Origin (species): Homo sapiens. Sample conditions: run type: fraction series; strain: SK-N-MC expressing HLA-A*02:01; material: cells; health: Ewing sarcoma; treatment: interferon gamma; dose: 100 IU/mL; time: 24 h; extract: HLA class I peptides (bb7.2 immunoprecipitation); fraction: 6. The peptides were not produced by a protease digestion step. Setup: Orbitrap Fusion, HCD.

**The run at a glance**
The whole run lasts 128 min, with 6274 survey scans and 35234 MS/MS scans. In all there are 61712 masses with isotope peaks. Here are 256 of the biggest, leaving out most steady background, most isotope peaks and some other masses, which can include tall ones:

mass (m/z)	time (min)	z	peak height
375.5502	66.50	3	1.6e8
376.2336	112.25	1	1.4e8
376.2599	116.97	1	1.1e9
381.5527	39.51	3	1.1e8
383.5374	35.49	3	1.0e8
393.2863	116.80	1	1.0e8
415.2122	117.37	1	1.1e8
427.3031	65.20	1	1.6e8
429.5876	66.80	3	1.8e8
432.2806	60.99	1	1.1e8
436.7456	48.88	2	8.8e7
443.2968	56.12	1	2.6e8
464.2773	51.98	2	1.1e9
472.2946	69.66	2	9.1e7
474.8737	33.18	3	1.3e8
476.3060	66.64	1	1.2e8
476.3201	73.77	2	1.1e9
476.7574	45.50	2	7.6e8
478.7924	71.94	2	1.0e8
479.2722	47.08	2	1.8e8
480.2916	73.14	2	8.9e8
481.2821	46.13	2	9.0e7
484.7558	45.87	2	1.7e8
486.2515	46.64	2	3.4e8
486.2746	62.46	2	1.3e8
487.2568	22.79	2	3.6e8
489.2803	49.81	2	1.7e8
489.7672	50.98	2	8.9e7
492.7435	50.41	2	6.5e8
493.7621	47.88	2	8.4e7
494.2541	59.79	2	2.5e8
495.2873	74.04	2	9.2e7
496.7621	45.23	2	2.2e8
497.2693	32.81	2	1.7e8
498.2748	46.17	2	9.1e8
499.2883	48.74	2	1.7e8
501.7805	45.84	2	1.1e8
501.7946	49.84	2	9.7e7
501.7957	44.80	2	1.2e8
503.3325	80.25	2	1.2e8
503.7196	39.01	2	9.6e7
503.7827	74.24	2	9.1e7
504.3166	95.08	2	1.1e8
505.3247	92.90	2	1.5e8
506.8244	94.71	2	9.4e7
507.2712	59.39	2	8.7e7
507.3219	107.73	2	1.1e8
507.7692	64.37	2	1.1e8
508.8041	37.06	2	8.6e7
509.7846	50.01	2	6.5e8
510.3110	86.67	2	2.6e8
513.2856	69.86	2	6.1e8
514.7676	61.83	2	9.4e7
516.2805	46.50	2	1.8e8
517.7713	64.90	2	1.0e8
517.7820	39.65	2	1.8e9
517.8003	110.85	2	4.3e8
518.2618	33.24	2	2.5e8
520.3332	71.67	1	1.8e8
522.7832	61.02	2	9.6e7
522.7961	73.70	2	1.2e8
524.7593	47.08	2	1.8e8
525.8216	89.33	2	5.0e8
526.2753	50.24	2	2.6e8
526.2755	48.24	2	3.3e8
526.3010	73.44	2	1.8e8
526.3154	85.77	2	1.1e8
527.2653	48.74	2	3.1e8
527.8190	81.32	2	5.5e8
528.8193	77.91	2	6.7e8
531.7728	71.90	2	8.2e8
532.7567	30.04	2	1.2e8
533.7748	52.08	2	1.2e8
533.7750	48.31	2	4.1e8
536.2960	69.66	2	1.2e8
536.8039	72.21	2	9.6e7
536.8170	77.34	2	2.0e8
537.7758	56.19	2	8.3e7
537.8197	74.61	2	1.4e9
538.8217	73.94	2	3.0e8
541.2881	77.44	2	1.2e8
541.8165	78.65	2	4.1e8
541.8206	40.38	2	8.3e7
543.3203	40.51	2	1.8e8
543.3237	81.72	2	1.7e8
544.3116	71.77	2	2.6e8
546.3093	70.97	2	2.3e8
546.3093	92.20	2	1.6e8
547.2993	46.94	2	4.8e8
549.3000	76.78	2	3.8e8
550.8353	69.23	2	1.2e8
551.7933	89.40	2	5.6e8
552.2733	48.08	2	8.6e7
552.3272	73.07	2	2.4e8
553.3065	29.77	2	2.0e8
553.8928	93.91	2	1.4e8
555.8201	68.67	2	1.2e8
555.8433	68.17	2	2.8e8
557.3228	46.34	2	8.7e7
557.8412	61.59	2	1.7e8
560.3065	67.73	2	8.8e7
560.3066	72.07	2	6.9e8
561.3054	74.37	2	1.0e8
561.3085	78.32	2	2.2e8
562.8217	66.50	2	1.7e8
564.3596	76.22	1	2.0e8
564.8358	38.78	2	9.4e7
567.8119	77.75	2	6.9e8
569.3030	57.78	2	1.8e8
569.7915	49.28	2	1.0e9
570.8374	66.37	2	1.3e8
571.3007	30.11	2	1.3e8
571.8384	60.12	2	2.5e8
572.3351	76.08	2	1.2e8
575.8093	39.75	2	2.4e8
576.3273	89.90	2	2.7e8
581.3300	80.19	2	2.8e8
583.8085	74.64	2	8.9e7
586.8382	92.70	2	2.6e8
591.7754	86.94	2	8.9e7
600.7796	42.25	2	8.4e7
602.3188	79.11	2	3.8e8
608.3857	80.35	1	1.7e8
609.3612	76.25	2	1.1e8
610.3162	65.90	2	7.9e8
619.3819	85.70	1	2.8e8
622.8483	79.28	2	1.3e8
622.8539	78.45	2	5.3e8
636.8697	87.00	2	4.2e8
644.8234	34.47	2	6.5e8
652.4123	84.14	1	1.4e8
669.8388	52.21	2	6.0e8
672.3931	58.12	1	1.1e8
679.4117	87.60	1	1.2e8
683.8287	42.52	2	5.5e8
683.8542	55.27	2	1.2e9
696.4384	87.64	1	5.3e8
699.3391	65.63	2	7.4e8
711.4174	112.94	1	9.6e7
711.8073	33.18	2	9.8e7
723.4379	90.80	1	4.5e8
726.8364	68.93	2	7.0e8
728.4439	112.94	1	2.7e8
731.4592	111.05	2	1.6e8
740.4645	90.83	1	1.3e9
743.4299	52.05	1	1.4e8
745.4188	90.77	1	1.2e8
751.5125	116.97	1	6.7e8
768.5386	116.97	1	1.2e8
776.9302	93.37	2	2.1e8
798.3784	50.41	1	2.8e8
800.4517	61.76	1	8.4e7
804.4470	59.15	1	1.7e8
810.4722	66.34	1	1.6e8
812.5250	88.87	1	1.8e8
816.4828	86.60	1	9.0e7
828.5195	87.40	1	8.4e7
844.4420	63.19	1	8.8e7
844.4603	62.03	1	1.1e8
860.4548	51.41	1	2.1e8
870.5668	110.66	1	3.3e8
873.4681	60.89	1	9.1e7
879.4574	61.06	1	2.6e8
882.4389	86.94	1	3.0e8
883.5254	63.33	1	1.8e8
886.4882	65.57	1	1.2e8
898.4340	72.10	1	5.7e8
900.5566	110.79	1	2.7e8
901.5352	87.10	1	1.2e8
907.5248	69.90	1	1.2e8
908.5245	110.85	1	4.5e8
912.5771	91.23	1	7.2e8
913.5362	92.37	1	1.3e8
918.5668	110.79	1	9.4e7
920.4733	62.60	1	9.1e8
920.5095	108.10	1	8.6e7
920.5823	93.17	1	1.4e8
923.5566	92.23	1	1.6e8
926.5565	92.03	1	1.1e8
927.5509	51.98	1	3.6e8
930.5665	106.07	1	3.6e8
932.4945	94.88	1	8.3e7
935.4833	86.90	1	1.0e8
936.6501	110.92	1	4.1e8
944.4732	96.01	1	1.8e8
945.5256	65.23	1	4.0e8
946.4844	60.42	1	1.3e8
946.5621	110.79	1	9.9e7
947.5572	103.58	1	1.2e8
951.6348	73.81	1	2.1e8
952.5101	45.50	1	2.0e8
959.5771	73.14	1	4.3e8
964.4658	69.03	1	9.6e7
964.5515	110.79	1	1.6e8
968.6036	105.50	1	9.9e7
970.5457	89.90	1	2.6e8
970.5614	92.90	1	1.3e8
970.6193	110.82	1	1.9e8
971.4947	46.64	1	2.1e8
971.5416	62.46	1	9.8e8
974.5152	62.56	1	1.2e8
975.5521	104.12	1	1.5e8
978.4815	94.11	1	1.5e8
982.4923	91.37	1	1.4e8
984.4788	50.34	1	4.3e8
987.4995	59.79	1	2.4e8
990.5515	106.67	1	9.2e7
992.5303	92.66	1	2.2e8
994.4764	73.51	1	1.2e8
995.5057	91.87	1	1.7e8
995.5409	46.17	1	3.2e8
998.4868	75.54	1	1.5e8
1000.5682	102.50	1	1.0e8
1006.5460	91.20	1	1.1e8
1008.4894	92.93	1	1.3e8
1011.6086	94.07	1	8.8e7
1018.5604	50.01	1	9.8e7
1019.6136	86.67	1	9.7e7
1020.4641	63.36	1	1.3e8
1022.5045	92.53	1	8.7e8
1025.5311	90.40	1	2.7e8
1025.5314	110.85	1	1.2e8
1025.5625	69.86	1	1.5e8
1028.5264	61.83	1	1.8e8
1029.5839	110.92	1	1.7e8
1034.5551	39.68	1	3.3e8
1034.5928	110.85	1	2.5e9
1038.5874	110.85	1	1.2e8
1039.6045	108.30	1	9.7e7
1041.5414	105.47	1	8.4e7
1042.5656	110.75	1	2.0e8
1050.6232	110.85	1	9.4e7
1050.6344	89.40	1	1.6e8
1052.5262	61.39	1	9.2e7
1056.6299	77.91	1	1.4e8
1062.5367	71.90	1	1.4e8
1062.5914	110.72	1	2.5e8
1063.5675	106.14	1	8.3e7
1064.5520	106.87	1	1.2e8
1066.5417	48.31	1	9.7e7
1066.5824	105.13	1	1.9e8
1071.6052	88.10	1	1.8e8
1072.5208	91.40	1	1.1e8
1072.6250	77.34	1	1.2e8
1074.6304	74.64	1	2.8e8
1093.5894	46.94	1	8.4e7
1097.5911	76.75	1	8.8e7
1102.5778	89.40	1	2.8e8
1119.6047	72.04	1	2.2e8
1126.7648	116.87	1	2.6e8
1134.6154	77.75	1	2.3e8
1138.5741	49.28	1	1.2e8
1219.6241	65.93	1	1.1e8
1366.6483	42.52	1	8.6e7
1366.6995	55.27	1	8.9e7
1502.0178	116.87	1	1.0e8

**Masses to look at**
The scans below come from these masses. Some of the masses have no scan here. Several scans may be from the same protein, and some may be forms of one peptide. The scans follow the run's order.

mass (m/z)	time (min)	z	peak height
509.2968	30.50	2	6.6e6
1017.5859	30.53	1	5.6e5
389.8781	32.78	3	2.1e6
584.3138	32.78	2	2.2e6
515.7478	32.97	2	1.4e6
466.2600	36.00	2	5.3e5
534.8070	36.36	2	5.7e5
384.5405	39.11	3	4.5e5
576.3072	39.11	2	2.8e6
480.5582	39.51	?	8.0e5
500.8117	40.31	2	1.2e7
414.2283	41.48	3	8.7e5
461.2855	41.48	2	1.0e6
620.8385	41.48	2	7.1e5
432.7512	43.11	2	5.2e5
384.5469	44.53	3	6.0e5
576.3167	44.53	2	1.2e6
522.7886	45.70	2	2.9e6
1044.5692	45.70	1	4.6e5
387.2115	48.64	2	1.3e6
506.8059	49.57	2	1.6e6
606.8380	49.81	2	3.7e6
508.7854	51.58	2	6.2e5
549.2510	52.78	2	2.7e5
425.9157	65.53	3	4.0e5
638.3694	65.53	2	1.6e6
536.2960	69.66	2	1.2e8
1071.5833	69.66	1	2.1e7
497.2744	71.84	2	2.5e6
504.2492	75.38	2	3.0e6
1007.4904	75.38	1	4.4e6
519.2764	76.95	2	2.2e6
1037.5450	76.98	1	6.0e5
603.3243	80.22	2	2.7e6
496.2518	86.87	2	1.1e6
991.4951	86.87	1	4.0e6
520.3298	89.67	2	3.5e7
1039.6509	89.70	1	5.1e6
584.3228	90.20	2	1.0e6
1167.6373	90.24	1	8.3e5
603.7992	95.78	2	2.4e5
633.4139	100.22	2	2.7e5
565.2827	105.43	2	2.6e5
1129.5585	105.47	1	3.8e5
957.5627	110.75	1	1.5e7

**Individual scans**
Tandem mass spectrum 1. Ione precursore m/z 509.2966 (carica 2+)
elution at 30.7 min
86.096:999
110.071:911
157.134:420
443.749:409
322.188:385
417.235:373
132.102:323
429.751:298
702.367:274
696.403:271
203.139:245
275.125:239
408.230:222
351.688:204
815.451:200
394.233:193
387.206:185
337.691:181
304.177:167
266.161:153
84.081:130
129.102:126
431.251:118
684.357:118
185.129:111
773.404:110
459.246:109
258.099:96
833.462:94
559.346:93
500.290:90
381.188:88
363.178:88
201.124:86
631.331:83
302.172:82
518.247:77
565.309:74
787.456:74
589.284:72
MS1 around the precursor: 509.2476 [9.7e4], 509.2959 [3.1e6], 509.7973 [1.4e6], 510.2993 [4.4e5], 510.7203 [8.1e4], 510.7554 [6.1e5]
Interpreted peaks: Imm-K-NH3 = 84.08; Imm-L/I = 86.10; Imm-H = 110.07; y1 = 132.10; a2 = 157.13; b2 = 185.13; y2 = 203.14; int(HK) = 266.16; int(HH) = 275.13; b3-H2O = 304.18; b3 = 322.19; b6^2 = 351.69; int(HKD) = 381.19; b7^2 = 408.23; y7^2 = 417.24; y4 = 431.25; b8^2 = 443.75; b4 = 459.25; precursor-H2O^2 = 500.29; int(HHKD) = 518.25; y5 = 559.35; b6-H2O = 684.36; y6 = 696.40; b6 = 702.37; a7 = 787.46; b7 = 815.45; y7 = 833.46
What it could be:
1. ALHHKDIAL | confident, 99%
Source protein: Inhibitor of Bruton tyrosine kinase (IBTK, Q9P2D0)

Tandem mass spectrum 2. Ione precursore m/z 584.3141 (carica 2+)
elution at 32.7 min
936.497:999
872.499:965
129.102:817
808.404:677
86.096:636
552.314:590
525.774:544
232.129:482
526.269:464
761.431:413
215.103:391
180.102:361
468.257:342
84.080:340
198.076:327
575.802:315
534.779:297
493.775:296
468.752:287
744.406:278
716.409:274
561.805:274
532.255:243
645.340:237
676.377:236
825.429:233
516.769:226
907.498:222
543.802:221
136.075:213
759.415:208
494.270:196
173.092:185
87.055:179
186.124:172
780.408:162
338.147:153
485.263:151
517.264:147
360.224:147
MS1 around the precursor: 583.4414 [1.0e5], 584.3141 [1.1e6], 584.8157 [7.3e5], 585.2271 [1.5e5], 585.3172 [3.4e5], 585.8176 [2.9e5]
Interpreted peaks: Imm-K-NH3 = 84.08; Imm-L/I = 86.10; Imm-N = 87.06; Imm-Y = 136.08; y2-NH3 = 215.10; y2 = 232.13; y3 = 360.22; b4-CH4SO = 468.26; b7^2 = 468.75; b8-H2O^2 = 516.77; b8-NH3^2 = 517.26; b8^2 = 525.77; b4 = 532.26; precursor-CH4SO^2 = 552.31; precursor-NH3^2 = 575.80; b5 = 645.34; b6-CH4SO = 744.41; a6 = 780.41; b6 = 808.40; b7-CH4SO = 872.50; y7 = 907.50; b7 = 936.50
What it could be:
1. IM[+15.9949]DRIYKNV | confident, 99%
Source protein: Fatty acid CoA ligase Acsl3 (ACSL3, O95573) (or a close relative)

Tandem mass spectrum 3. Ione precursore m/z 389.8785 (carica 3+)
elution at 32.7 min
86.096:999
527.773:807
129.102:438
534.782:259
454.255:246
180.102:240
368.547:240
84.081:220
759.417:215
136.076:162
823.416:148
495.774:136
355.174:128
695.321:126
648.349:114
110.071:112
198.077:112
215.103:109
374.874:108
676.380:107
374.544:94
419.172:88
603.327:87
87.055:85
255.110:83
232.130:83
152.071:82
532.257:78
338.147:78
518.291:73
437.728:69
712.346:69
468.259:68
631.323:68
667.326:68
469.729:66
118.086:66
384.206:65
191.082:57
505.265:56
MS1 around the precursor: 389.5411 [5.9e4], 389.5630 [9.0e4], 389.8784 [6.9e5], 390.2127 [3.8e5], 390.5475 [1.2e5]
Interpreted peaks: Imm-K-NH3 = 84.08; Imm-L/I = 86.10; Imm-N = 87.06; y1 = 118.09; Imm-Y = 136.08; y2-NH3 = 215.10; y2 = 232.13; precursor-CH4SO^3 = 368.55; precursor-NH3^3 = 384.21; int(M[+15.9949]DR) = 419.17; y7^2 = 454.26; b4-CH4SO = 468.26; y8-CH4SO^2 = 495.77; y8^2 = 527.77; b4 = 532.26
What it could be:
1. IM[+15.9949]DRIYKNV | confident, 99%
Source protein: Fatty acid CoA ligase Acsl3 (ACSL3, O95573) (or a close relative)

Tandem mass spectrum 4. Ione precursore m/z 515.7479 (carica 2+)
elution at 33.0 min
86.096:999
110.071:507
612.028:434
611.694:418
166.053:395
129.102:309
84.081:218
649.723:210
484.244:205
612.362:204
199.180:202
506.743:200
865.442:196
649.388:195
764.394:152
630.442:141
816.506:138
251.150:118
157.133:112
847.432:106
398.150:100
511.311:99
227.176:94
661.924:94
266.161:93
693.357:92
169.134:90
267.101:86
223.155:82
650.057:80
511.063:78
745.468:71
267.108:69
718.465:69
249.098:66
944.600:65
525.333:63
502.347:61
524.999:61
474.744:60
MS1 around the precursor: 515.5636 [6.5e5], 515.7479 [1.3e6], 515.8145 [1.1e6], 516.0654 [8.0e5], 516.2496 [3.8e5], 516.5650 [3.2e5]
Interpreted peaks: Imm-L/I = 86.10; Imm-H = 110.07; a2 = 157.13; y1 = 166.05; int(LL-CO) = 199.18; int(LH-CO) = 223.16; int(LL) = 227.18; int(HE-H2O) = 249.10; int(LH) = 251.15; y2 = 267.10; int(HE) = 267.11; precursor-H2O^2 = 506.74; b6 = 693.36; b7 = 764.39; b8-H2O = 847.43; b8 = 865.44
What it could be:
1. ALLHEEATM[+15.9949] | probable, 90%
Source protein: Protein phosphatase 1G (PPM1G, O15355)

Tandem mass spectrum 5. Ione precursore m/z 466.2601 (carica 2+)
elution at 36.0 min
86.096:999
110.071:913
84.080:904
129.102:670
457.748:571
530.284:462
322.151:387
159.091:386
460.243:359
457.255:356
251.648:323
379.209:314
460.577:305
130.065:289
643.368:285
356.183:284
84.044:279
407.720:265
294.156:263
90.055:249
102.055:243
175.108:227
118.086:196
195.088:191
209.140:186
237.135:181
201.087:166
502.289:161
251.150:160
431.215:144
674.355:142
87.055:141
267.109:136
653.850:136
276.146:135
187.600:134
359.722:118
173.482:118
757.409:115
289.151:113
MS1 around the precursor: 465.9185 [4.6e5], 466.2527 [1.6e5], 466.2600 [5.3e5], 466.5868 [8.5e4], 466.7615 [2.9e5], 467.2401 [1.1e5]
Interpreted peaks: Imm-L/I = 86.10; Imm-N = 87.06; Imm-H = 110.07; y1 = 118.09; y2 = 175.11; int(HG) = 195.09; a2 = 209.14; b2 = 237.14; y3 = 289.15; int(VHG) = 294.16; b3-H2O = 356.18; b7^2 = 379.21; b8^2 = 407.72; b4 = 431.22; precursor-H2O^2 = 457.26; precursor-NH3^2 = 457.75; a5 = 502.29; b5 = 530.28; b6 = 643.37; b7 = 757.41
What it could be:
1. HVHGVLNGV | confident, 99%
Source protein: Epimerase family protein SDR39U1 (SDR39U1, Q9NRG7)

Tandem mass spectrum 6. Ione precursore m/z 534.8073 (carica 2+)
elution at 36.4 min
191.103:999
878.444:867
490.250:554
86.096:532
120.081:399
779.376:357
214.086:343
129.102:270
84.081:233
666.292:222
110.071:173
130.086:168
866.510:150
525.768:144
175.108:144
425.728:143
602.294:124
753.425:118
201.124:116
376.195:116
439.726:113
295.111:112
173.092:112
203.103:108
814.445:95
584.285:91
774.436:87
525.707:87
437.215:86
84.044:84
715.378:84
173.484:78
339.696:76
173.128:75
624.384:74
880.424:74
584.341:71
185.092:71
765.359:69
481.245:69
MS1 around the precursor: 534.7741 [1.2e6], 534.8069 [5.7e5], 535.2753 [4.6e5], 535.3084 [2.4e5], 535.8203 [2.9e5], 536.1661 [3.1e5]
Interpreted peaks: Imm-E-H2O = 84.04; Imm-K-NH3 = 84.08; Imm-L/I = 86.10; Imm-H = 110.07; a2 = 175.11; b2-H2O = 185.09; b2 = 203.10; y6 = 624.38; y7 = 753.43; y8 = 866.51
What it could be:
1. TTLEGHLAKV | probable, 90%
Source protein: Kinesin-like protein KIFC1 (KIFC1, Q9BW19)

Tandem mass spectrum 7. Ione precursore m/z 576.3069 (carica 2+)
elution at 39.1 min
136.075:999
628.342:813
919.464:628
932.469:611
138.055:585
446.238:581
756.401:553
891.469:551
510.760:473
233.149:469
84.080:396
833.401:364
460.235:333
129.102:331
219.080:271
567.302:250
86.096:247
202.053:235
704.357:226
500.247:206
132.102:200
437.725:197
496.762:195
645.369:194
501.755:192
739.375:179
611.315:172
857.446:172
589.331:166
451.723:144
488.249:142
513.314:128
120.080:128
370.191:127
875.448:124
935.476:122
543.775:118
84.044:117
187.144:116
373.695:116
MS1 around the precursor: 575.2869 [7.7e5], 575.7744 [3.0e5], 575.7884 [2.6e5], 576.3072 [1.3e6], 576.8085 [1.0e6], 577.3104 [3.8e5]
Interpreted peaks: Imm-Q-NH3 = 84.04; Imm-K-NH3 = 84.08; Imm-L/I = 86.10; y1 = 132.10; Imm-Y = 136.08; y2 = 233.15; b6-NH3^2 = 370.19; b7-NH3^2 = 451.72; b7^2 = 460.24; int(LRDD) = 500.25; b8-H2O^2 = 501.76; b8^2 = 510.76; b4 = 513.31; precursor-H2O^2 = 567.30; b5-NH3 = 611.32; b5 = 628.34; b6-NH3 = 739.38; b6 = 756.40; a7 = 891.47; b7 = 919.46
What it could be:
1. KLRDDQYTL | confident, 99%
Source protein: NudC domain-containing protein 1 (NUDCD1, Q96RS6)

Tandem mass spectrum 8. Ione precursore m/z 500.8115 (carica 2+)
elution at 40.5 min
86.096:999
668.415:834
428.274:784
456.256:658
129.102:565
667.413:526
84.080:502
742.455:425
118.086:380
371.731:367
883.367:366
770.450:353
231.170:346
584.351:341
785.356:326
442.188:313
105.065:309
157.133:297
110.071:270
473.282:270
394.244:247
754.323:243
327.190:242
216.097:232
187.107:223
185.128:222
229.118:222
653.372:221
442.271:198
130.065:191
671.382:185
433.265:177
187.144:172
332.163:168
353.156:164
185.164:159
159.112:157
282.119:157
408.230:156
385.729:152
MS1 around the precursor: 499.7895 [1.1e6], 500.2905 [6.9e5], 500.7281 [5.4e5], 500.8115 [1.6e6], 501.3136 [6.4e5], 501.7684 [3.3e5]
Interpreted peaks: Imm-K-NH3 = 84.08; Imm-L/I = 86.10; y1 = 118.09; y2 = 231.17; b6-H2O^2 = 327.19; b7^2 = 385.73; b8-H2O^2 = 433.27; b8^2 = 442.27; b4 = 456.26; b5 = 584.35; b6-H2O = 653.37; b6 = 671.38; a7 = 742.46; b7 = 770.45
What it could be:
1. RLADKSVLV | confident, 99%
Source protein: Condensin complex subunit 1 (NCAPD2, Q15021)

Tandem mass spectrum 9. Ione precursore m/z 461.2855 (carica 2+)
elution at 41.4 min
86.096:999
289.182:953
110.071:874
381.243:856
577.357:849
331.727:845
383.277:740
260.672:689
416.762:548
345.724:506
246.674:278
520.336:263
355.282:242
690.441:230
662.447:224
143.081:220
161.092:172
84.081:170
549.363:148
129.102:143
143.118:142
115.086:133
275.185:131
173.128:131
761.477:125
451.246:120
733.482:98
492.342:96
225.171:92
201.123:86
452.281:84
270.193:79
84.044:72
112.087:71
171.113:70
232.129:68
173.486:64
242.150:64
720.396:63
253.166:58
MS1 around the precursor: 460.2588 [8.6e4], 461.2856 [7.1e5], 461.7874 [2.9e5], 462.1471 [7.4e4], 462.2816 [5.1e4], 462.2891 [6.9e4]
Interpreted peaks: Imm-L/I = 86.10; Imm-H = 110.07; Imm-R-NH3 = 112.09; y2-H2O = 143.08; int(GI-CO) = 143.12; y2 = 161.09; int(GI) = 171.11; y3 = 232.13; int(GIA) = 242.15; b2-NH3 = 253.17; b4^2 = 260.67; b2 = 270.19; b5^2 = 289.18; b6^2 = 345.72; a3 = 355.28; b7^2 = 381.24; b3 = 383.28; b8^2 = 416.76; precursor-H2O^2 = 452.28; a4 = 492.34; b4 = 520.34; a5 = 549.36; b5 = 577.36; a6 = 662.45; b6 = 690.44; a7 = 733.48; b7 = 761.48
What it could be:
1. RLLHGIAAA | confident, 99%
Source protein: Probable RNA/DNA demethylase ALKBH6 (ALKBH6, Q3KRA9)

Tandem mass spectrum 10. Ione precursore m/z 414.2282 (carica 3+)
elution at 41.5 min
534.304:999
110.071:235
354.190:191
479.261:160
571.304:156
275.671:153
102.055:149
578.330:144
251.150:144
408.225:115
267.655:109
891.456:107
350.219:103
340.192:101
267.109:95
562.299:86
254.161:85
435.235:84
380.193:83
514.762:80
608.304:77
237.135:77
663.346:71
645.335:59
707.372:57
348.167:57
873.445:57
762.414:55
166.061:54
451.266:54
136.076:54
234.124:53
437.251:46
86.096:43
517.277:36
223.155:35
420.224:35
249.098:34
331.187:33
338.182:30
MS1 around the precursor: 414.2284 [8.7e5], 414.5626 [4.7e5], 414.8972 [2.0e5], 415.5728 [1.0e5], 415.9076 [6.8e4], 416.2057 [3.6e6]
Interpreted peaks: Imm-L/I = 86.10; Imm-E = 102.06; Imm-H = 110.07; Imm-Y = 136.08; int(LH-CO) = 223.16; int(HE-H2O) = 249.10; int(LH) = 251.15; int(PR) = 254.16; int(HE) = 267.11; y4^2 = 267.66; b3 = 350.22; b6^2 = 354.19; int(LHE) = 380.19; precursor-H2O^3 = 408.23; y3-NH3 = 420.22; y3 = 437.25; a4 = 451.27; b4 = 479.26; y8^2 = 514.76; y4-NH3 = 517.28; y4 = 534.30; b9^2 = 562.30; y9^2 = 571.30; b5 = 578.33; y5-H2O = 645.34; y5 = 663.35; b6 = 707.37; y6 = 762.41; y7-H2O = 873.45; y7 = 891.46
What it could be:
1. VLHEVEPRYV | confident, 99%
Source protein: DNA repair endonuclease XPF (ERCC4, Q92889)

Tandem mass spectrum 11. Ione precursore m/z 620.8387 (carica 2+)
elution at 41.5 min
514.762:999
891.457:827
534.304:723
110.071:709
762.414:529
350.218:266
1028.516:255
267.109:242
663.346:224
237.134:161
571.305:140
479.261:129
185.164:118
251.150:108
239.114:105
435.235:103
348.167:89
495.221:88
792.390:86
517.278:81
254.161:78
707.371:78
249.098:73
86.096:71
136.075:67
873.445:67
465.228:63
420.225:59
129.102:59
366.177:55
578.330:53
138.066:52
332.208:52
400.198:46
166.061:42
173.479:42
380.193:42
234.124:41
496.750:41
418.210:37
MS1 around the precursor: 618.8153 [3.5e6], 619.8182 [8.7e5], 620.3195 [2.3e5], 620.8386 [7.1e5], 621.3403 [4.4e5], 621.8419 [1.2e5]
The same neutral mass as scan 10, in a different charge state and at about the same time. The peaks in common include scan 10's b5, b6, y4, y5, y6, y7, y8^2 and y9^2.
Interpreted peaks: Imm-L/I = 86.10; Imm-H = 110.07; Imm-Y = 136.08; a2 = 185.16; int(HE-CO) = 239.11; int(HE-H2O) = 249.10; int(LH) = 251.15; int(PR) = 254.16; int(HE) = 267.11; b3-H2O = 332.21; int(HEV-H2O) = 348.17; b3 = 350.22; int(HEV) = 366.18; int(LHE) = 380.19; y3-NH3 = 420.23; b4 = 479.26; int(HEVE) = 495.22; y8^2 = 514.76; y4-NH3 = 517.28; y4 = 534.30; y9^2 = 571.31; b5 = 578.33; y5 = 663.35; b6 = 707.37; y6 = 762.41; y7-H2O = 873.45; y7 = 891.46; y8 = 1028.52
What it could be:
1. VLHEVEPRYV | confident, 99%
Source protein: DNA repair endonuclease XPF (ERCC4, Q92889)

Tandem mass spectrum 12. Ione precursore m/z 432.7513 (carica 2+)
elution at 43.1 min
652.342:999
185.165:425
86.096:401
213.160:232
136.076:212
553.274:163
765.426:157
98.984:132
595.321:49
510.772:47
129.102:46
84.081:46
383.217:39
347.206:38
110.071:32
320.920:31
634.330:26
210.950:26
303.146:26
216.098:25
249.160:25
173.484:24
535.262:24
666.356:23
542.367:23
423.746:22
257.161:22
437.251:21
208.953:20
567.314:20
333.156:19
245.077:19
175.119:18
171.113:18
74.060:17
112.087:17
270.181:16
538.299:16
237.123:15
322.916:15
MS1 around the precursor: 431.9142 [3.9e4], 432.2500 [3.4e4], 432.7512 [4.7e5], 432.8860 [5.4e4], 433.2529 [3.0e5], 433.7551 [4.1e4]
Interpreted peaks: Imm-T = 74.06; Imm-L/I = 86.10; Imm-R-NH3 = 112.09; Imm-Y = 136.08; int(LG) = 171.11; a2 = 185.17; b2 = 213.16; int(GGT) = 216.10; y2-NH3 = 257.16; b3 = 270.18; y7^2 = 383.22; precursor-H2O^2 = 423.75; y3 = 437.25; y4 = 538.30; y5 = 595.32; y6-H2O = 634.33; y6 = 652.34; y7 = 765.43
What it could be:
1. VLGGTYRV | confident, 99%
Source protein: F-box/LRR-repeat protein 12 (FBXL12, Q9NXK8)

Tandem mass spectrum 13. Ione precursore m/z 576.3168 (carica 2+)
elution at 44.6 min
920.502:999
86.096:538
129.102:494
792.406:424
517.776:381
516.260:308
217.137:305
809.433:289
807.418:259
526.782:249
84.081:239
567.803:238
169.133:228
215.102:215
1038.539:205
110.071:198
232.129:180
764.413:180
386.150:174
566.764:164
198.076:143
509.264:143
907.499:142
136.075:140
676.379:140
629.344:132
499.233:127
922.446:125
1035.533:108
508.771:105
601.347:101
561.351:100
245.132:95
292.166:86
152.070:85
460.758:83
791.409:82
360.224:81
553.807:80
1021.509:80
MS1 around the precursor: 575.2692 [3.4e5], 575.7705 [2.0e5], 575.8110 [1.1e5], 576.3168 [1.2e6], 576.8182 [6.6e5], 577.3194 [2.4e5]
Against scan 2, this peptide measures about 15.99 Da lighter. Recurring here: that scan's y2, y3 and y7. Shifted by that mass, divided by the ion's charge: scan 2's b4 to 516.26, b5 to 629.34, b6 to 792.41, b7 to 920.50, b7^2 to 460.76.
Interpreted peaks: Imm-K-NH3 = 84.08; Imm-L/I = 86.10; Imm-Y = 136.08; y2-NH3 = 215.10; a2 = 217.14; y2 = 232.13; b2 = 245.13; int(YK) = 292.17; y3 = 360.22; b7^2 = 460.76; b4-NH3 = 499.23; b8-H2O^2 = 508.77; b8-NH3^2 = 509.26; b4 = 516.26; b8^2 = 517.78; int(RIYK) = 561.35; precursor-NH3^2 = 567.80; a5 = 601.35; b5 = 629.34; a6 = 764.41; b6 = 792.41; y7 = 907.50; b7 = 920.50; y8-NH3 = 1021.51; y8 = 1038.54
What it could be:
1. IMDRIYKNV | confident, 99%
Source protein: Fatty acid CoA ligase Acsl3 (ACSL3, O95573) (or a close relative)

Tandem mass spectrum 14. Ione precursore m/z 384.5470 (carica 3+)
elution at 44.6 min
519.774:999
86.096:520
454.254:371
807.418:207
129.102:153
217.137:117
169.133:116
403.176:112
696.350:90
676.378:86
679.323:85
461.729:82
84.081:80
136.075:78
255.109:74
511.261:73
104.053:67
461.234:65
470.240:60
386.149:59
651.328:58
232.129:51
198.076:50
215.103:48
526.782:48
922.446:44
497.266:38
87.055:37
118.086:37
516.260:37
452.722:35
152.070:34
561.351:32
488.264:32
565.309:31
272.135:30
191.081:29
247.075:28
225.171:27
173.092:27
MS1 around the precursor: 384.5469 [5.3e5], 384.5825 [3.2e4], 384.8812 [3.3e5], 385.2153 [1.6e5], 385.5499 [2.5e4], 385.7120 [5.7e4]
Compared with scan 3, the neutral mass is about 15.99 Da lighter. Recurring here: scan 3's y1, y2 and y7^2. Shifted by that mass, divided by the ion's charge: that scan's b4 to 516.26, y8^2 to 519.77.
Interpreted peaks: Imm-K-NH3 = 84.08; Imm-L/I = 86.10; Imm-N = 87.06; Imm-M = 104.05; y1 = 118.09; Imm-Y = 136.08; y2-NH3 = 215.10; a2 = 217.14; y2 = 232.13; int(MD) = 247.08; int(DR) = 272.14; int(MDR) = 403.18; y7^2 = 454.25; a4 = 488.26; y8-NH3^2 = 511.26; b4 = 516.26; y8^2 = 519.77; int(RIYK) = 561.35
What it could be:
1. IMDRIYKNV | confident, 99%
Source protein: Fatty acid CoA ligase Acsl3 (ACSL3, O95573) (or a close relative)

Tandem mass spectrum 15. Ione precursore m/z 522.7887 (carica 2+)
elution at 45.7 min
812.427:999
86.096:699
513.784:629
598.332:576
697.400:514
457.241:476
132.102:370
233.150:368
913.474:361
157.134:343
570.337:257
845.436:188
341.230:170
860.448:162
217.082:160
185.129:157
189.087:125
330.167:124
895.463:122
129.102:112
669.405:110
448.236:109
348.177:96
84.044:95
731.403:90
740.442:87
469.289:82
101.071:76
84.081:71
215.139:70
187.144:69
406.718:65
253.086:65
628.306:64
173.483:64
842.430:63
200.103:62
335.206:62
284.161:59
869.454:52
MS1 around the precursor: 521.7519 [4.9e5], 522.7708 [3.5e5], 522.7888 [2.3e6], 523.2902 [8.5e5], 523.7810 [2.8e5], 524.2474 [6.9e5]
Interpreted peaks: Imm-E-H2O = 84.04; Imm-L/I = 86.10; Imm-Q = 101.07; y1 = 132.10; a2 = 157.13; b2 = 185.13; int(DT-CO) = 189.09; y2-H2O = 215.14; int(DT) = 217.08; y2 = 233.15; y3-H2O = 330.17; b3 = 341.23; y3 = 348.18; b7^2 = 406.72; b8-H2O^2 = 448.24; b8^2 = 457.24; b4 = 469.29; precursor-H2O^2 = 513.78; a5 = 570.34; b5 = 598.33; a6 = 669.41; b6 = 697.40; b7 = 812.43; y7-H2O = 842.43; y7 = 860.45; b8-H2O = 895.46; b8 = 913.47
What it could be:
1. ALRQEVDTL | confident, 99%
Source protein: Sorting nexin-29 (SNX29, Q8TEQ0)

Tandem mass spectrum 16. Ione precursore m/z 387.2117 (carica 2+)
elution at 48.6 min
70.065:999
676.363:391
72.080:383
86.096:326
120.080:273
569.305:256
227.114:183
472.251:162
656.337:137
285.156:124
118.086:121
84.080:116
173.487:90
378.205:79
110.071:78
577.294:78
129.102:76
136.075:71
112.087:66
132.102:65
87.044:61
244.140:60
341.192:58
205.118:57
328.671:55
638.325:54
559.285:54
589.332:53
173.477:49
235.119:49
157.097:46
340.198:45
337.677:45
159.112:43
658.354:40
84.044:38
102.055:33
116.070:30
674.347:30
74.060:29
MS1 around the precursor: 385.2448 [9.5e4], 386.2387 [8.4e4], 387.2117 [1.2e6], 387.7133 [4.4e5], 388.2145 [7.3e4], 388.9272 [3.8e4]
Interpreted peaks: none made
What it could be: no peptide assigned

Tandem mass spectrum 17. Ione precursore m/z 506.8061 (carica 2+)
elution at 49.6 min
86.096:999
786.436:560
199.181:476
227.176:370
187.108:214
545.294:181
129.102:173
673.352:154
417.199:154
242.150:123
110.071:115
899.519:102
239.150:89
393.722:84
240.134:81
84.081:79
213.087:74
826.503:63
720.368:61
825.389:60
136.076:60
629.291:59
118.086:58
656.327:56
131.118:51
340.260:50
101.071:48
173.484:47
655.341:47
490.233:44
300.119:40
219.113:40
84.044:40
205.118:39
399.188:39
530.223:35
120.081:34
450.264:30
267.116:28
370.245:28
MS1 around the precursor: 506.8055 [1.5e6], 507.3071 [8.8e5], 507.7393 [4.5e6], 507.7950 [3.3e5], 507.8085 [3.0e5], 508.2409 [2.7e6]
Interpreted peaks: Imm-Q-NH3 = 84.04; Imm-K-NH3 = 84.08; Imm-L/I = 86.10; Imm-Q = 101.07; y1 = 118.09; y2-H2O = 187.11; a2 = 199.18; y2 = 205.12; int(PD) = 213.09; b2 = 227.18; int(LQ) = 242.15; int(PDS) = 300.12; b3 = 340.26; int(LQK) = 370.25; y7^2 = 393.72; y4-H2O = 399.19; y4 = 417.20; y8^2 = 450.26; y5 = 545.29; y6-H2O = 655.34; y6-NH3 = 656.33; y6 = 673.35; y7 = 786.44; y8 = 899.52
What it could be:
1. ILLQKPDSV | confident, 99%
Source protein: Regulator of G-protein signaling 5 (RGS5, O15539)

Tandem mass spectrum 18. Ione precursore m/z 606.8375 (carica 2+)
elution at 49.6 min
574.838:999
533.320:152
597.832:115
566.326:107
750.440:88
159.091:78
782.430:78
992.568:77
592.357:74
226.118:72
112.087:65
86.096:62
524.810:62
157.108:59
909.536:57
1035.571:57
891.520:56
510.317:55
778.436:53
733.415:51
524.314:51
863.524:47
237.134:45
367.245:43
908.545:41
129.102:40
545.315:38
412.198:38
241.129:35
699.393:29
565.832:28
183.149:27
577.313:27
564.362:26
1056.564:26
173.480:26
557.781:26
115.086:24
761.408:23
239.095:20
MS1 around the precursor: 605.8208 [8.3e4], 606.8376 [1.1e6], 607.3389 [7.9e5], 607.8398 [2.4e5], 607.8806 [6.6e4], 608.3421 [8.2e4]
Interpreted peaks: Imm-L/I = 86.10; Imm-R-NH3 = 112.09; Imm-W = 159.09; b2-NH3 = 237.13; b3 = 367.25; int(PQW) = 412.20; b8^2 = 524.31; a5 = 564.36; precursor-CH4SO^2 = 574.84; b5 = 592.36; precursor-H2O^2 = 597.83; a6 = 750.44; b6-NH3 = 761.41; b6 = 778.44; y6-CH4SO = 782.43; a7 = 863.52; b7 = 891.52; y8-CH4SO = 992.57; y8 = 1056.56
What it could be:
1. RPIPQWIRM[+15.9949] | confident, 99%
Source protein: Putative ribosomal protein eL39-like 5 (RPL39P5, Q59GN2) (or a close relative)

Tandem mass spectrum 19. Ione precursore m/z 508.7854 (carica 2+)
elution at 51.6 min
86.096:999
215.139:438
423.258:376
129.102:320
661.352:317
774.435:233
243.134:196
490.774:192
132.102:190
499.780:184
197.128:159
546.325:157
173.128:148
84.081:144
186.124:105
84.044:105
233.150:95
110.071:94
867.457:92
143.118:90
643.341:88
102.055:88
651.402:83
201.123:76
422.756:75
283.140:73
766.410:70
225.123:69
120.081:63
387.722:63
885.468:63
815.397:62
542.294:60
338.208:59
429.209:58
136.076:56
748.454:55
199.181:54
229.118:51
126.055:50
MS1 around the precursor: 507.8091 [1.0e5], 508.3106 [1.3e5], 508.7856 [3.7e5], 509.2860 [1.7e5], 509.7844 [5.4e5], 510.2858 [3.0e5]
Interpreted peaks: Imm-E-H2O = 84.04; Imm-K-NH3 = 84.08; Imm-L/I = 86.10; a1 = 102.06; y1 = 132.10; int(GK) = 186.12; int(LD-CO) = 201.12; a2 = 215.14; b2-H2O = 225.12; int(LD) = 229.12; y2 = 233.15; b2 = 243.13; b3-H2O = 338.21; y7^2 = 387.72; int(DGKQ) = 429.21; precursor-H2O^2 = 499.78; y5 = 546.33; y6-H2O = 643.34; y6 = 661.35; b7-H2O = 766.41; y7 = 774.44; b8-H2O = 867.46; b8 = 885.47
What it could be:
1. ELLDGKQTL | confident, 99%
Source protein: Condensin complex subunit 1 (NCAPD2, Q15021)

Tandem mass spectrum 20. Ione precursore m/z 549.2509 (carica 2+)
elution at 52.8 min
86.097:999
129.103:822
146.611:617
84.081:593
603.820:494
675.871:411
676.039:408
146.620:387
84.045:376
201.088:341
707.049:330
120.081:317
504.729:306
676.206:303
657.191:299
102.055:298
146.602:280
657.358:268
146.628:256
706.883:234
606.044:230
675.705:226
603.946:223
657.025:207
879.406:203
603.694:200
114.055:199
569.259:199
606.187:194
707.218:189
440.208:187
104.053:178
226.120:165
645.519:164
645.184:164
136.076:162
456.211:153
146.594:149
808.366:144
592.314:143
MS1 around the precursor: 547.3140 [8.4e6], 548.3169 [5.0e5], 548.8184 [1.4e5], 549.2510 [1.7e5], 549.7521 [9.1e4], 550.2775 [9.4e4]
Interpreted peaks: Imm-E-H2O = 84.05; Imm-L/I = 86.10; Imm-E = 102.06; Imm-M = 104.05; Imm-F = 120.08; y2-H2O = 201.09; b7 = 808.37; b8 = 879.41
What it could be:
1. M[+15.9949]LGQFSQAEA | possible, 55%
2. KTAGMMTSAEA | unlikely, 15%
More than one peptide fits the precursor and some of the fragments.
Source protein: 12S rRNA N(4)-cytidine methyltransferase METTL15 (METTL15, A6NJ78) (or a close relative), if the peptide is right

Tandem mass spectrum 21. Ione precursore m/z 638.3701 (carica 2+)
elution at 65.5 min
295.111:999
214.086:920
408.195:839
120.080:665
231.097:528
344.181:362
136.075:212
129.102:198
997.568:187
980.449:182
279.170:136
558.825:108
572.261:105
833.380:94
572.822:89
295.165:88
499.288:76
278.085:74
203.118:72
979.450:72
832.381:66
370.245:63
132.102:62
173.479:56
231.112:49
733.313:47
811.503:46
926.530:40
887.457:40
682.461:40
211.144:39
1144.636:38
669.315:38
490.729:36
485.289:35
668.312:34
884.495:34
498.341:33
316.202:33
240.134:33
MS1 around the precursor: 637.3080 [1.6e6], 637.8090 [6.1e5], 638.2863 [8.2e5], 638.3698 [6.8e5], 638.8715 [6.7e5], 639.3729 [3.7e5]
Interpreted peaks: Imm-F = 120.08; y1 = 132.10; y2 = 279.17; b3 = 370.25; b4 = 498.34; b9^2 = 499.29; b10^2 = 572.82; b6 = 682.46; b7 = 811.50; b8 = 926.53; b9 = 997.57; b10 = 1144.64
What it could be:
1. KLQKALEDAFL | confident, 99%
Source protein: Protein phosphatase 1G (PPM1G, O15355)

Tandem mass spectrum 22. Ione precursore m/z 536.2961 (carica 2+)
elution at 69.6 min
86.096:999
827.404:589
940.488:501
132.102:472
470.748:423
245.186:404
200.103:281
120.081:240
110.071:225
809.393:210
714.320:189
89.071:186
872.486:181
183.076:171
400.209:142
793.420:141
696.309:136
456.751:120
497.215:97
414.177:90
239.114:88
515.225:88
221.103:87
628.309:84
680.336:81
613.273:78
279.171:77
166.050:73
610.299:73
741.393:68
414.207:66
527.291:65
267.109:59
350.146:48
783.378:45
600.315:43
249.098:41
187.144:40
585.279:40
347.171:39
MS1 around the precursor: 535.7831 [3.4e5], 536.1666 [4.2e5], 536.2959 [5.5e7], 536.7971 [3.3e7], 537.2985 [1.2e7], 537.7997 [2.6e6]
Interpreted peaks: Imm-L/I = 86.10; Imm-H = 110.07; Imm-F = 120.08; y1 = 132.10; b2-NH3 = 183.08; b2 = 200.10; int(HT-H2O) = 221.10; int(HT) = 239.11; y2 = 245.19; int(EH-H2O) = 249.10; int(EH) = 267.11; b3 = 347.17; int(FEH) = 414.18; b7^2 = 414.21; b8^2 = 470.75; int(FEHT) = 515.23; precursor-H2O^2 = 527.29; a5 = 585.28; b5 = 613.27; b6-H2O = 696.31; b6 = 714.32; b7-H2O = 809.39; b7 = 827.40; y7 = 872.49; b8 = 940.49
What it could be:
1. AQFEHTILL | confident, 99%
Source protein: Methionine aminopeptidase 2 (METAP2, P50579)

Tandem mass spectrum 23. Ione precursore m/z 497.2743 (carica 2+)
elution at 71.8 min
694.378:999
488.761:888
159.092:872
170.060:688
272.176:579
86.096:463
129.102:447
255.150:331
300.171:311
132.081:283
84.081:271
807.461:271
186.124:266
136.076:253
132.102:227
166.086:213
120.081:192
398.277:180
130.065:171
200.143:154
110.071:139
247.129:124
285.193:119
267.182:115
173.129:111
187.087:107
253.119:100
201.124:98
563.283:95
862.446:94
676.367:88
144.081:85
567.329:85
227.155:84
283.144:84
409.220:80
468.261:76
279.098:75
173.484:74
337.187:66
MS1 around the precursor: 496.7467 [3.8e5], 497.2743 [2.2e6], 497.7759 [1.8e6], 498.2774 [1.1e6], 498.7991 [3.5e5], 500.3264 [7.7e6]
Interpreted peaks: Imm-K-NH3 = 84.08; Imm-L/I = 86.10; y1 = 132.10; Imm-Y = 136.08; Imm-W = 159.09; int(GK) = 186.12; y2 = 247.13; a2 = 272.18; int(YD) = 279.10; int(GKV) = 285.19; b2 = 300.17; int(LGKV) = 398.28; b4-NH3 = 468.26; precursor-NH3^2 = 488.76; b5-NH3 = 567.33; y6-H2O = 676.37; y6 = 694.38; y7 = 807.46; b7 = 862.45
What it could be:
1. WLGKVYDL | confident, 99%
Source protein: (E3-independent) E2 ubiquitin-conjugating enzyme (UBE2O, Q9C0C9)

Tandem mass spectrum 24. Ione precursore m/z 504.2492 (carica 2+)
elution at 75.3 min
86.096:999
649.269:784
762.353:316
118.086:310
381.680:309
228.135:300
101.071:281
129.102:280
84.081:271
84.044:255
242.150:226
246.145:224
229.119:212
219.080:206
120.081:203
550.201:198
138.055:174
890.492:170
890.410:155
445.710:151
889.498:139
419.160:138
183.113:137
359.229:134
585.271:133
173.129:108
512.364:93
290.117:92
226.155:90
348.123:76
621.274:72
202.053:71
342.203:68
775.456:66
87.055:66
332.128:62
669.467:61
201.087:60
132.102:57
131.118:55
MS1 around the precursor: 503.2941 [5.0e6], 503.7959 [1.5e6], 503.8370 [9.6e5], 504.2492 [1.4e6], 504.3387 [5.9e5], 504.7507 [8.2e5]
Interpreted peaks: Imm-E-H2O = 84.04; Imm-L/I = 86.10; Imm-Q = 101.07; y1 = 118.09; int(AE) = 201.09; b2 = 219.08; y2-H2O = 228.14; y2-NH3 = 229.12; int(LQ) = 242.15; y2 = 246.15; b3 = 290.12; int(AEM) = 332.13; y3-NH3 = 342.20; int(M[+15.9949]AE) = 348.12; y3 = 359.23; b4 = 419.16; b5 = 550.20; b6-CH4SO = 585.27; a6 = 621.27; b6 = 649.27; b7 = 762.35; b8 = 890.41
What it could be:
1. AM[+15.9949]AEMVLQV | confident, 99%
Source protein: Condensin complex subunit 1 (NCAPD2, Q15021)

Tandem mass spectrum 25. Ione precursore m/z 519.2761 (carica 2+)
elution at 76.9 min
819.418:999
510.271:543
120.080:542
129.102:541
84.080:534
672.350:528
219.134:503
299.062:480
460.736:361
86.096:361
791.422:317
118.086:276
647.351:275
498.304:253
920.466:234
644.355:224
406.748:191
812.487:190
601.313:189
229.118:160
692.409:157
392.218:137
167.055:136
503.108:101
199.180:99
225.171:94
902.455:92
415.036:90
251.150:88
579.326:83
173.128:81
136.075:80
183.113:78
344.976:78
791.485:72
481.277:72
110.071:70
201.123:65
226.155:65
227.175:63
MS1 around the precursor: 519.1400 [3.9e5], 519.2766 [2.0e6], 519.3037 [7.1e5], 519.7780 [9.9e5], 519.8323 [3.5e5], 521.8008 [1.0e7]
Interpreted peaks: Imm-L/I = 86.10; y1 = 118.09; Imm-F = 120.08; int(II-CO) = 199.18; y2-H2O = 201.12; y2 = 219.13; int(II) = 227.18; int(ID) = 229.12; b8^2 = 460.74; b4-NH3 = 481.28; b4 = 498.30; precursor-H2O^2 = 510.27; b5 = 601.31; a6 = 644.36; b6 = 672.35; a7 = 791.42; b7 = 819.42; b8-H2O = 902.46; b8 = 920.47
What it could be:
1. RIIDCAFTV | confident, 99%
Source protein: Methionine aminopeptidase 2 (METAP2, P50579)

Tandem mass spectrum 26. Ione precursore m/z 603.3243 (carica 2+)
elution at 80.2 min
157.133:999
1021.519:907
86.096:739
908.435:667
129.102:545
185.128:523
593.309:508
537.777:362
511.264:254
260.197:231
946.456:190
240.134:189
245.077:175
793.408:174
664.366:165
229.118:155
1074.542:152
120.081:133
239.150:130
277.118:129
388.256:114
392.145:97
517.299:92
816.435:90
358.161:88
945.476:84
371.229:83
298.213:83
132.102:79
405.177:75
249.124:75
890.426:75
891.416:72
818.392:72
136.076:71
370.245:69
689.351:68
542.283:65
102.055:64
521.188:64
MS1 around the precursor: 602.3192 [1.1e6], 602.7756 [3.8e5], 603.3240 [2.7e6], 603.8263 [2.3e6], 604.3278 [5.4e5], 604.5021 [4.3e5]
Interpreted peaks: Imm-L/I = 86.10; Imm-E = 102.06; Imm-F = 120.08; y1 = 132.10; a2 = 157.13; b2 = 185.13; int(ID) = 229.12; int(DE) = 245.08; int(EF-CO) = 249.12; y2 = 260.20; int(EF) = 277.12; b3 = 298.21; int(IDE) = 358.16; y3-H2O = 370.25; y3-NH3 = 371.23; y3 = 388.26; int(DEF) = 392.15; int(FEQ) = 405.18; y8^2 = 511.26; y4 = 517.30; int(DEFE) = 521.19; b9^2 = 537.78; b5 = 542.28; y5 = 664.37; b6 = 689.35; y6 = 793.41; b7 = 818.39; y7-H2O = 890.43; y7-NH3 = 891.42; y7 = 908.44; b8 = 946.46; y8 = 1021.52; b9 = 1074.54
What it could be:
1. AIIDEFEQKL | confident, 99%
Source protein: Condensin complex subunit 1 (NCAPD2, Q15021)

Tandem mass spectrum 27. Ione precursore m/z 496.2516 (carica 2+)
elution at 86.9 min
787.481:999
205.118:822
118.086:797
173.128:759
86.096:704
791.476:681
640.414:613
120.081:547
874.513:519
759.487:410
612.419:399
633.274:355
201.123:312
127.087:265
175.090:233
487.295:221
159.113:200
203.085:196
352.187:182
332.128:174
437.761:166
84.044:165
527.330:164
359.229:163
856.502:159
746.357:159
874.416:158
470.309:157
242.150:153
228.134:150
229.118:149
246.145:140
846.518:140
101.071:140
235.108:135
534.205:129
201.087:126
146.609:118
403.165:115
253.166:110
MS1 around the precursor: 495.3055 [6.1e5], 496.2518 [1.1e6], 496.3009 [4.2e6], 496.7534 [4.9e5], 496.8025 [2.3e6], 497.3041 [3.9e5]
Relative to scan 24, the neutral mass is about 16.00 Da lighter. The peaks in common include that scan's y1, y2 and y3. Shifted by that mass: that scan's b2 to 203.09, b4 to 403.17, b5 to 534.21, b6 to 633.27, b7 to 746.36.
Interpreted peaks: Imm-E-H2O = 84.04; Imm-L/I = 86.10; Imm-Q = 101.07; y1 = 118.09; a2 = 175.09; b2 = 203.09; y2-H2O = 228.13; y2-NH3 = 229.12; y2 = 246.15; int(MAE) = 332.13; y3 = 359.23; b4 = 403.17; b5 = 534.21; b6 = 633.27; b7 = 746.36; b8 = 874.42
What it could be:
1. AMAEMVLQV | confident, 99%
Source protein: Condensin complex subunit 1 (NCAPD2, Q15021)

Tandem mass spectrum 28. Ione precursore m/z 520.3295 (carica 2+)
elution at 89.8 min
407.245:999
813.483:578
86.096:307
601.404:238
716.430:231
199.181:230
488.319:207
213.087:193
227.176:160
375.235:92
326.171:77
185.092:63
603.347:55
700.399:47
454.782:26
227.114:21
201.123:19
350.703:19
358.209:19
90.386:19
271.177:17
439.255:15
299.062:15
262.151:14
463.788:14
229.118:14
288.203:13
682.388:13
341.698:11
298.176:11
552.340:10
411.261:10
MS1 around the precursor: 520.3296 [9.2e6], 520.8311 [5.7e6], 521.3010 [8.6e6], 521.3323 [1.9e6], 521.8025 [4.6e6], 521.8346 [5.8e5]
Interpreted peaks: Imm-L/I = 86.10; int(PD-CO) = 185.09; a2 = 199.18; int(IS) = 201.12; int(PD) = 213.09; b2 = 227.18; int(DI) = 229.12; y2-NH3 = 271.18; y2 = 288.20; int(LPD) = 326.17; y3-NH3 = 358.21; y3 = 375.24; y7^2 = 407.25; a4 = 411.26; b4 = 439.26; b8^2 = 454.78; y8^2 = 463.79; y4 = 488.32; b5 = 552.34; y5 = 601.40; int(PDIISR) = 682.39; y6 = 716.43; y7 = 813.48
What it could be:
1. LLPDIISRL | confident, 99%
Source protein: Condensin complex subunit 1 (NCAPD2, Q15021)

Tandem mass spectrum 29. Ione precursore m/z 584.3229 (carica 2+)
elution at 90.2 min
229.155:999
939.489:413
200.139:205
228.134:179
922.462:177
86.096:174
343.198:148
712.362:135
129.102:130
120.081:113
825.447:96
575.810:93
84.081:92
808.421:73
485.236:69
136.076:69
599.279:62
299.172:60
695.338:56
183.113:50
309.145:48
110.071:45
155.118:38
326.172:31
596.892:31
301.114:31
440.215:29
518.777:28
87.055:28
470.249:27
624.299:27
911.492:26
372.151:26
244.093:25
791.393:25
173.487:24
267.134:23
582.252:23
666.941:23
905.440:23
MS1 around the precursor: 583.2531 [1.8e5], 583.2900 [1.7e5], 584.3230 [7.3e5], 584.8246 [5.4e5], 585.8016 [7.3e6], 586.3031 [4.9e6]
Interpreted peaks: Imm-L/I = 86.10; a1 = 87.06; a2 = 200.14; b2 = 228.13; y2 = 229.16; int(EN) = 244.09; b3 = 299.17; int(GEN) = 301.11; y3-NH3 = 326.17; y3 = 343.20; int(AGEN) = 372.15; b5 = 485.24; precursor-NH3^2 = 575.81; b6-NH3 = 582.25; b6 = 599.28; b7-NH3 = 695.34; b7 = 712.36; b8-NH3 = 808.42; b8 = 825.45; a9 = 911.49; b9-NH3 = 922.46; b9 = 939.49
What it could be:
1. NLAGENILNPL | confident, 99%
Source protein: Epimerase family protein SDR39U1 (SDR39U1, Q9NRG7)

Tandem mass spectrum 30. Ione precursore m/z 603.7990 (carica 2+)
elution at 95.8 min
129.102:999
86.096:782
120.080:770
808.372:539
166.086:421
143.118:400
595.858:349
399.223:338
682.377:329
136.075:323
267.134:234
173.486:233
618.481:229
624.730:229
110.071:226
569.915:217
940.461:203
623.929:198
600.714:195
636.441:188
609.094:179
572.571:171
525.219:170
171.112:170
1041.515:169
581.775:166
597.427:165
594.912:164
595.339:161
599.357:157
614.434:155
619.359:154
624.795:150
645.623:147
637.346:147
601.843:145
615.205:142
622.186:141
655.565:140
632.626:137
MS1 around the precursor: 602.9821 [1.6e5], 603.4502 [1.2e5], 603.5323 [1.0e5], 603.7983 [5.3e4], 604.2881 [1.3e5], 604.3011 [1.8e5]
Interpreted peaks: Imm-L/I = 86.10; Imm-F = 120.08; a2 = 143.12; y1 = 166.09; b2 = 171.11; y2 = 267.13; b4 = 399.22; y4 = 525.22; b7 = 682.38; y7 = 808.37; b9 = 940.46; b10 = 1041.52
What it could be:
1. GLLDPSVEETF | confident, 99%
Source protein: CREB-regulated transcription coactivator 3 (CRTC3, Q6UUV7)

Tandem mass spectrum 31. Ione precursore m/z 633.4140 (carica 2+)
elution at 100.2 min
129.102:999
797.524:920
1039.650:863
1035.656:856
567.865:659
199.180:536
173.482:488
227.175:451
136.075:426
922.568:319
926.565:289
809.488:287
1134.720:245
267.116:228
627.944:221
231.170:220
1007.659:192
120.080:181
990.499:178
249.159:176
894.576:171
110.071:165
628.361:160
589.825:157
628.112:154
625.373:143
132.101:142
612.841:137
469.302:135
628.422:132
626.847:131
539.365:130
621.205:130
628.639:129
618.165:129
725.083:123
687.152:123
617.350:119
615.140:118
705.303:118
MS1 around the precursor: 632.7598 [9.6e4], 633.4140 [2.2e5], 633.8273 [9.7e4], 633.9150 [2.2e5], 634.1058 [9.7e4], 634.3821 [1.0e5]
Interpreted peaks: y1 = 132.10; a2 = 199.18; b2 = 227.18; y2 = 231.17; b4 = 469.30; b10^2 = 567.87; y7 = 797.52; b7 = 809.49; a8 = 894.58; b8 = 922.57; y8 = 926.57; a9 = 1007.66; b9 = 1035.66; y9 = 1039.65; b10 = 1134.72
What it could be:
1. LLLEPRSLLVL | confident, 99%
Source protein: Probable RNA/DNA demethylase ALKBH6 (ALKBH6, Q3KRA9)

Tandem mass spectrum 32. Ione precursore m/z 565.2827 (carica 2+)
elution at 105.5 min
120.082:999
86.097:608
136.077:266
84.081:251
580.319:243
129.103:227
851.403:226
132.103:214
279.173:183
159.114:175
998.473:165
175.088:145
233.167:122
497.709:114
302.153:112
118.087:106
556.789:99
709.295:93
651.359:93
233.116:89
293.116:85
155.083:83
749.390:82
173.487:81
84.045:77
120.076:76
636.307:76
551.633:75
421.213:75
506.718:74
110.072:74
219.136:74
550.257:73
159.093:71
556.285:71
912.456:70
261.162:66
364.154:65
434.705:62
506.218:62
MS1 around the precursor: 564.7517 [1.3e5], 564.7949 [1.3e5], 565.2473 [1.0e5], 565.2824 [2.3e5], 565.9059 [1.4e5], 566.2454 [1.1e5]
Interpreted peaks: Imm-E-H2O = 84.05; Imm-L/I = 86.10; Imm-F = 120.08; y1 = 132.10; Imm-Y = 136.08; int(PG) = 155.08; a2 = 159.11; y2-H2O = 261.16; y2 = 279.17; int(YE) = 293.12; int(PGF) = 302.15; int(YEA) = 364.15; b5 = 550.26; precursor-H2O^2 = 556.29; y5 = 580.32; y6 = 651.36; b8 = 851.40; b9 = 998.47
What it could be:
1. SVYEAPGFFL | probable, 90%
Source protein: 5'(3')-deoxyribonucleotidase, cytosolic type (NT5C, Q8TCD5)

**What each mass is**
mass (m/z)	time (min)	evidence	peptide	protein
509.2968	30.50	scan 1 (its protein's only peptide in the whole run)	ALHHKDIAL	IBTK (rests on one peptide)
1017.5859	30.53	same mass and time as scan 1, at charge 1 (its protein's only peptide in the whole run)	ALHHKDIAL	IBTK (rests on one peptide)
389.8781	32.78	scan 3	IM[+15.9949]DRIYKNV	ACSL3 (or a close relative)
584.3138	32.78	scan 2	IM[+15.9949]DRIYKNV	ACSL3 (or a close relative)
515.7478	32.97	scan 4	ALLHEEATM[+15.9949]	PPM1G
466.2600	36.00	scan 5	HVHGVLNGV	SDR39U1
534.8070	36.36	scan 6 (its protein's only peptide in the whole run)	TTLEGHLAKV	KIFC1 (rests on one peptide)
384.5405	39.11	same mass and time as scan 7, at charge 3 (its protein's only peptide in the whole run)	KLRDDQYTL	NUDCD1 (rests on one peptide)
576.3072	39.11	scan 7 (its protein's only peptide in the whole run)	KLRDDQYTL	NUDCD1 (rests on one peptide)
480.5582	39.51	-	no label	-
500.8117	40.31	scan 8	RLADKSVLV	NCAPD2
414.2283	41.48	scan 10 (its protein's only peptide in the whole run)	VLHEVEPRYV	ERCC4 (rests on one peptide)
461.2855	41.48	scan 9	RLLHGIAAA	ALKBH6
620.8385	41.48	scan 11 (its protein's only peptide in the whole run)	VLHEVEPRYV	ERCC4 (rests on one peptide)
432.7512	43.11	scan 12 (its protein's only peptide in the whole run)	VLGGTYRV	FBXL12 (rests on one peptide)
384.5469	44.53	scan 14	IMDRIYKNV	ACSL3 (or a close relative)
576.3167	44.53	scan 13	IMDRIYKNV	ACSL3 (or a close relative)
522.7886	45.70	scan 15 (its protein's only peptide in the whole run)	ALRQEVDTL	SNX29 (rests on one peptide)
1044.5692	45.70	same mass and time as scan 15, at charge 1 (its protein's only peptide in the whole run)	ALRQEVDTL	SNX29 (rests on one peptide)
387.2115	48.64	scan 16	no label	-
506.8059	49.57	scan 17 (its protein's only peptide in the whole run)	ILLQKPDSV	RGS5 (rests on one peptide)
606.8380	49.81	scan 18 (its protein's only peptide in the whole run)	RPIPQWIRM[+15.9949]	RPL39P5 (or a close relative) (rests on one peptide)
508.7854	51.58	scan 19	ELLDGKQTL	NCAPD2
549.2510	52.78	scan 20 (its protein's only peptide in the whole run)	M[+15.9949]LGQFSQAEA (uncertain)	METTL15 (or a close relative), if the peptide is right (rests on one peptide)
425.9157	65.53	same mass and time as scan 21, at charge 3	KLQKALEDAFL	PPM1G
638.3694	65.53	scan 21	KLQKALEDAFL	PPM1G
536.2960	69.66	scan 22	AQFEHTILL	METAP2
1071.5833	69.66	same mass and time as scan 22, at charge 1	AQFEHTILL	METAP2
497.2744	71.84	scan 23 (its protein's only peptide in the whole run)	WLGKVYDL	UBE2O (rests on one peptide)
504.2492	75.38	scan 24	AM[+15.9949]AEMVLQV	NCAPD2
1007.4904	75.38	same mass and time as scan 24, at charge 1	AM[+15.9949]AEMVLQV	NCAPD2
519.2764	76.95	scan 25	RIIDCAFTV	METAP2
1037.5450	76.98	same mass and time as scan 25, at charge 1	RIIDCAFTV	METAP2
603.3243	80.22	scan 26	AIIDEFEQKL	NCAPD2
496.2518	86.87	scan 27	AMAEMVLQV	NCAPD2
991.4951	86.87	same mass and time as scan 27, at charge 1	AMAEMVLQV	NCAPD2
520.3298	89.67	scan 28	LLPDIISRL	NCAPD2
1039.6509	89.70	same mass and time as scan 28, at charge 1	LLPDIISRL	NCAPD2
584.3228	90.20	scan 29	NLAGENILNPL	SDR39U1
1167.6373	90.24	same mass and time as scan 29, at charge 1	NLAGENILNPL	SDR39U1
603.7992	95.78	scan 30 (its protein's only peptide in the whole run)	GLLDPSVEETF	CRTC3 (rests on one peptide)
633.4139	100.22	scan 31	LLLEPRSLLVL	ALKBH6
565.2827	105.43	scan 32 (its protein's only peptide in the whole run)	SVYEAPGFFL	NT5C (rests on one peptide)
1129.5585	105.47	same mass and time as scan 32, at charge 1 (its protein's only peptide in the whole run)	SVYEAPGFFL	NT5C (rests on one peptide)
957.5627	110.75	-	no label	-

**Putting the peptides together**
- Scans 4 and 21: 2 peptides of Protein phosphatase 1G (PPM1G, O15355). These scans cover residues 89-99 and 143-151 of its 546 residues.
- Scans 5 and 29: 2 peptides of Epimerase family protein SDR39U1 (SDR39U1, Q9NRG7). These scans cover residues 57-67 and 210-218 of its 293 residues.
- Scans 8, 19, 24, 26, 27 and 28: 5 peptides of Condensin complex subunit 1 (NCAPD2, Q15021). These scans cover residues 340-348, 412-420, 1003-1011, 1166-1174 and 1280-1289 of its 1401 residues.
- Scans 9 and 31: 2 peptides of Probable RNA/DNA demethylase ALKBH6 (ALKBH6, Q3KRA9). These scans cover residues 162-172 and 179-187 of its 238 residues.
- Scans 22 and 25: 2 peptides of Methionine aminopeptidase 2 (METAP2, P50579). These scans cover residues 259-267 and 456-464 of its 478 residues.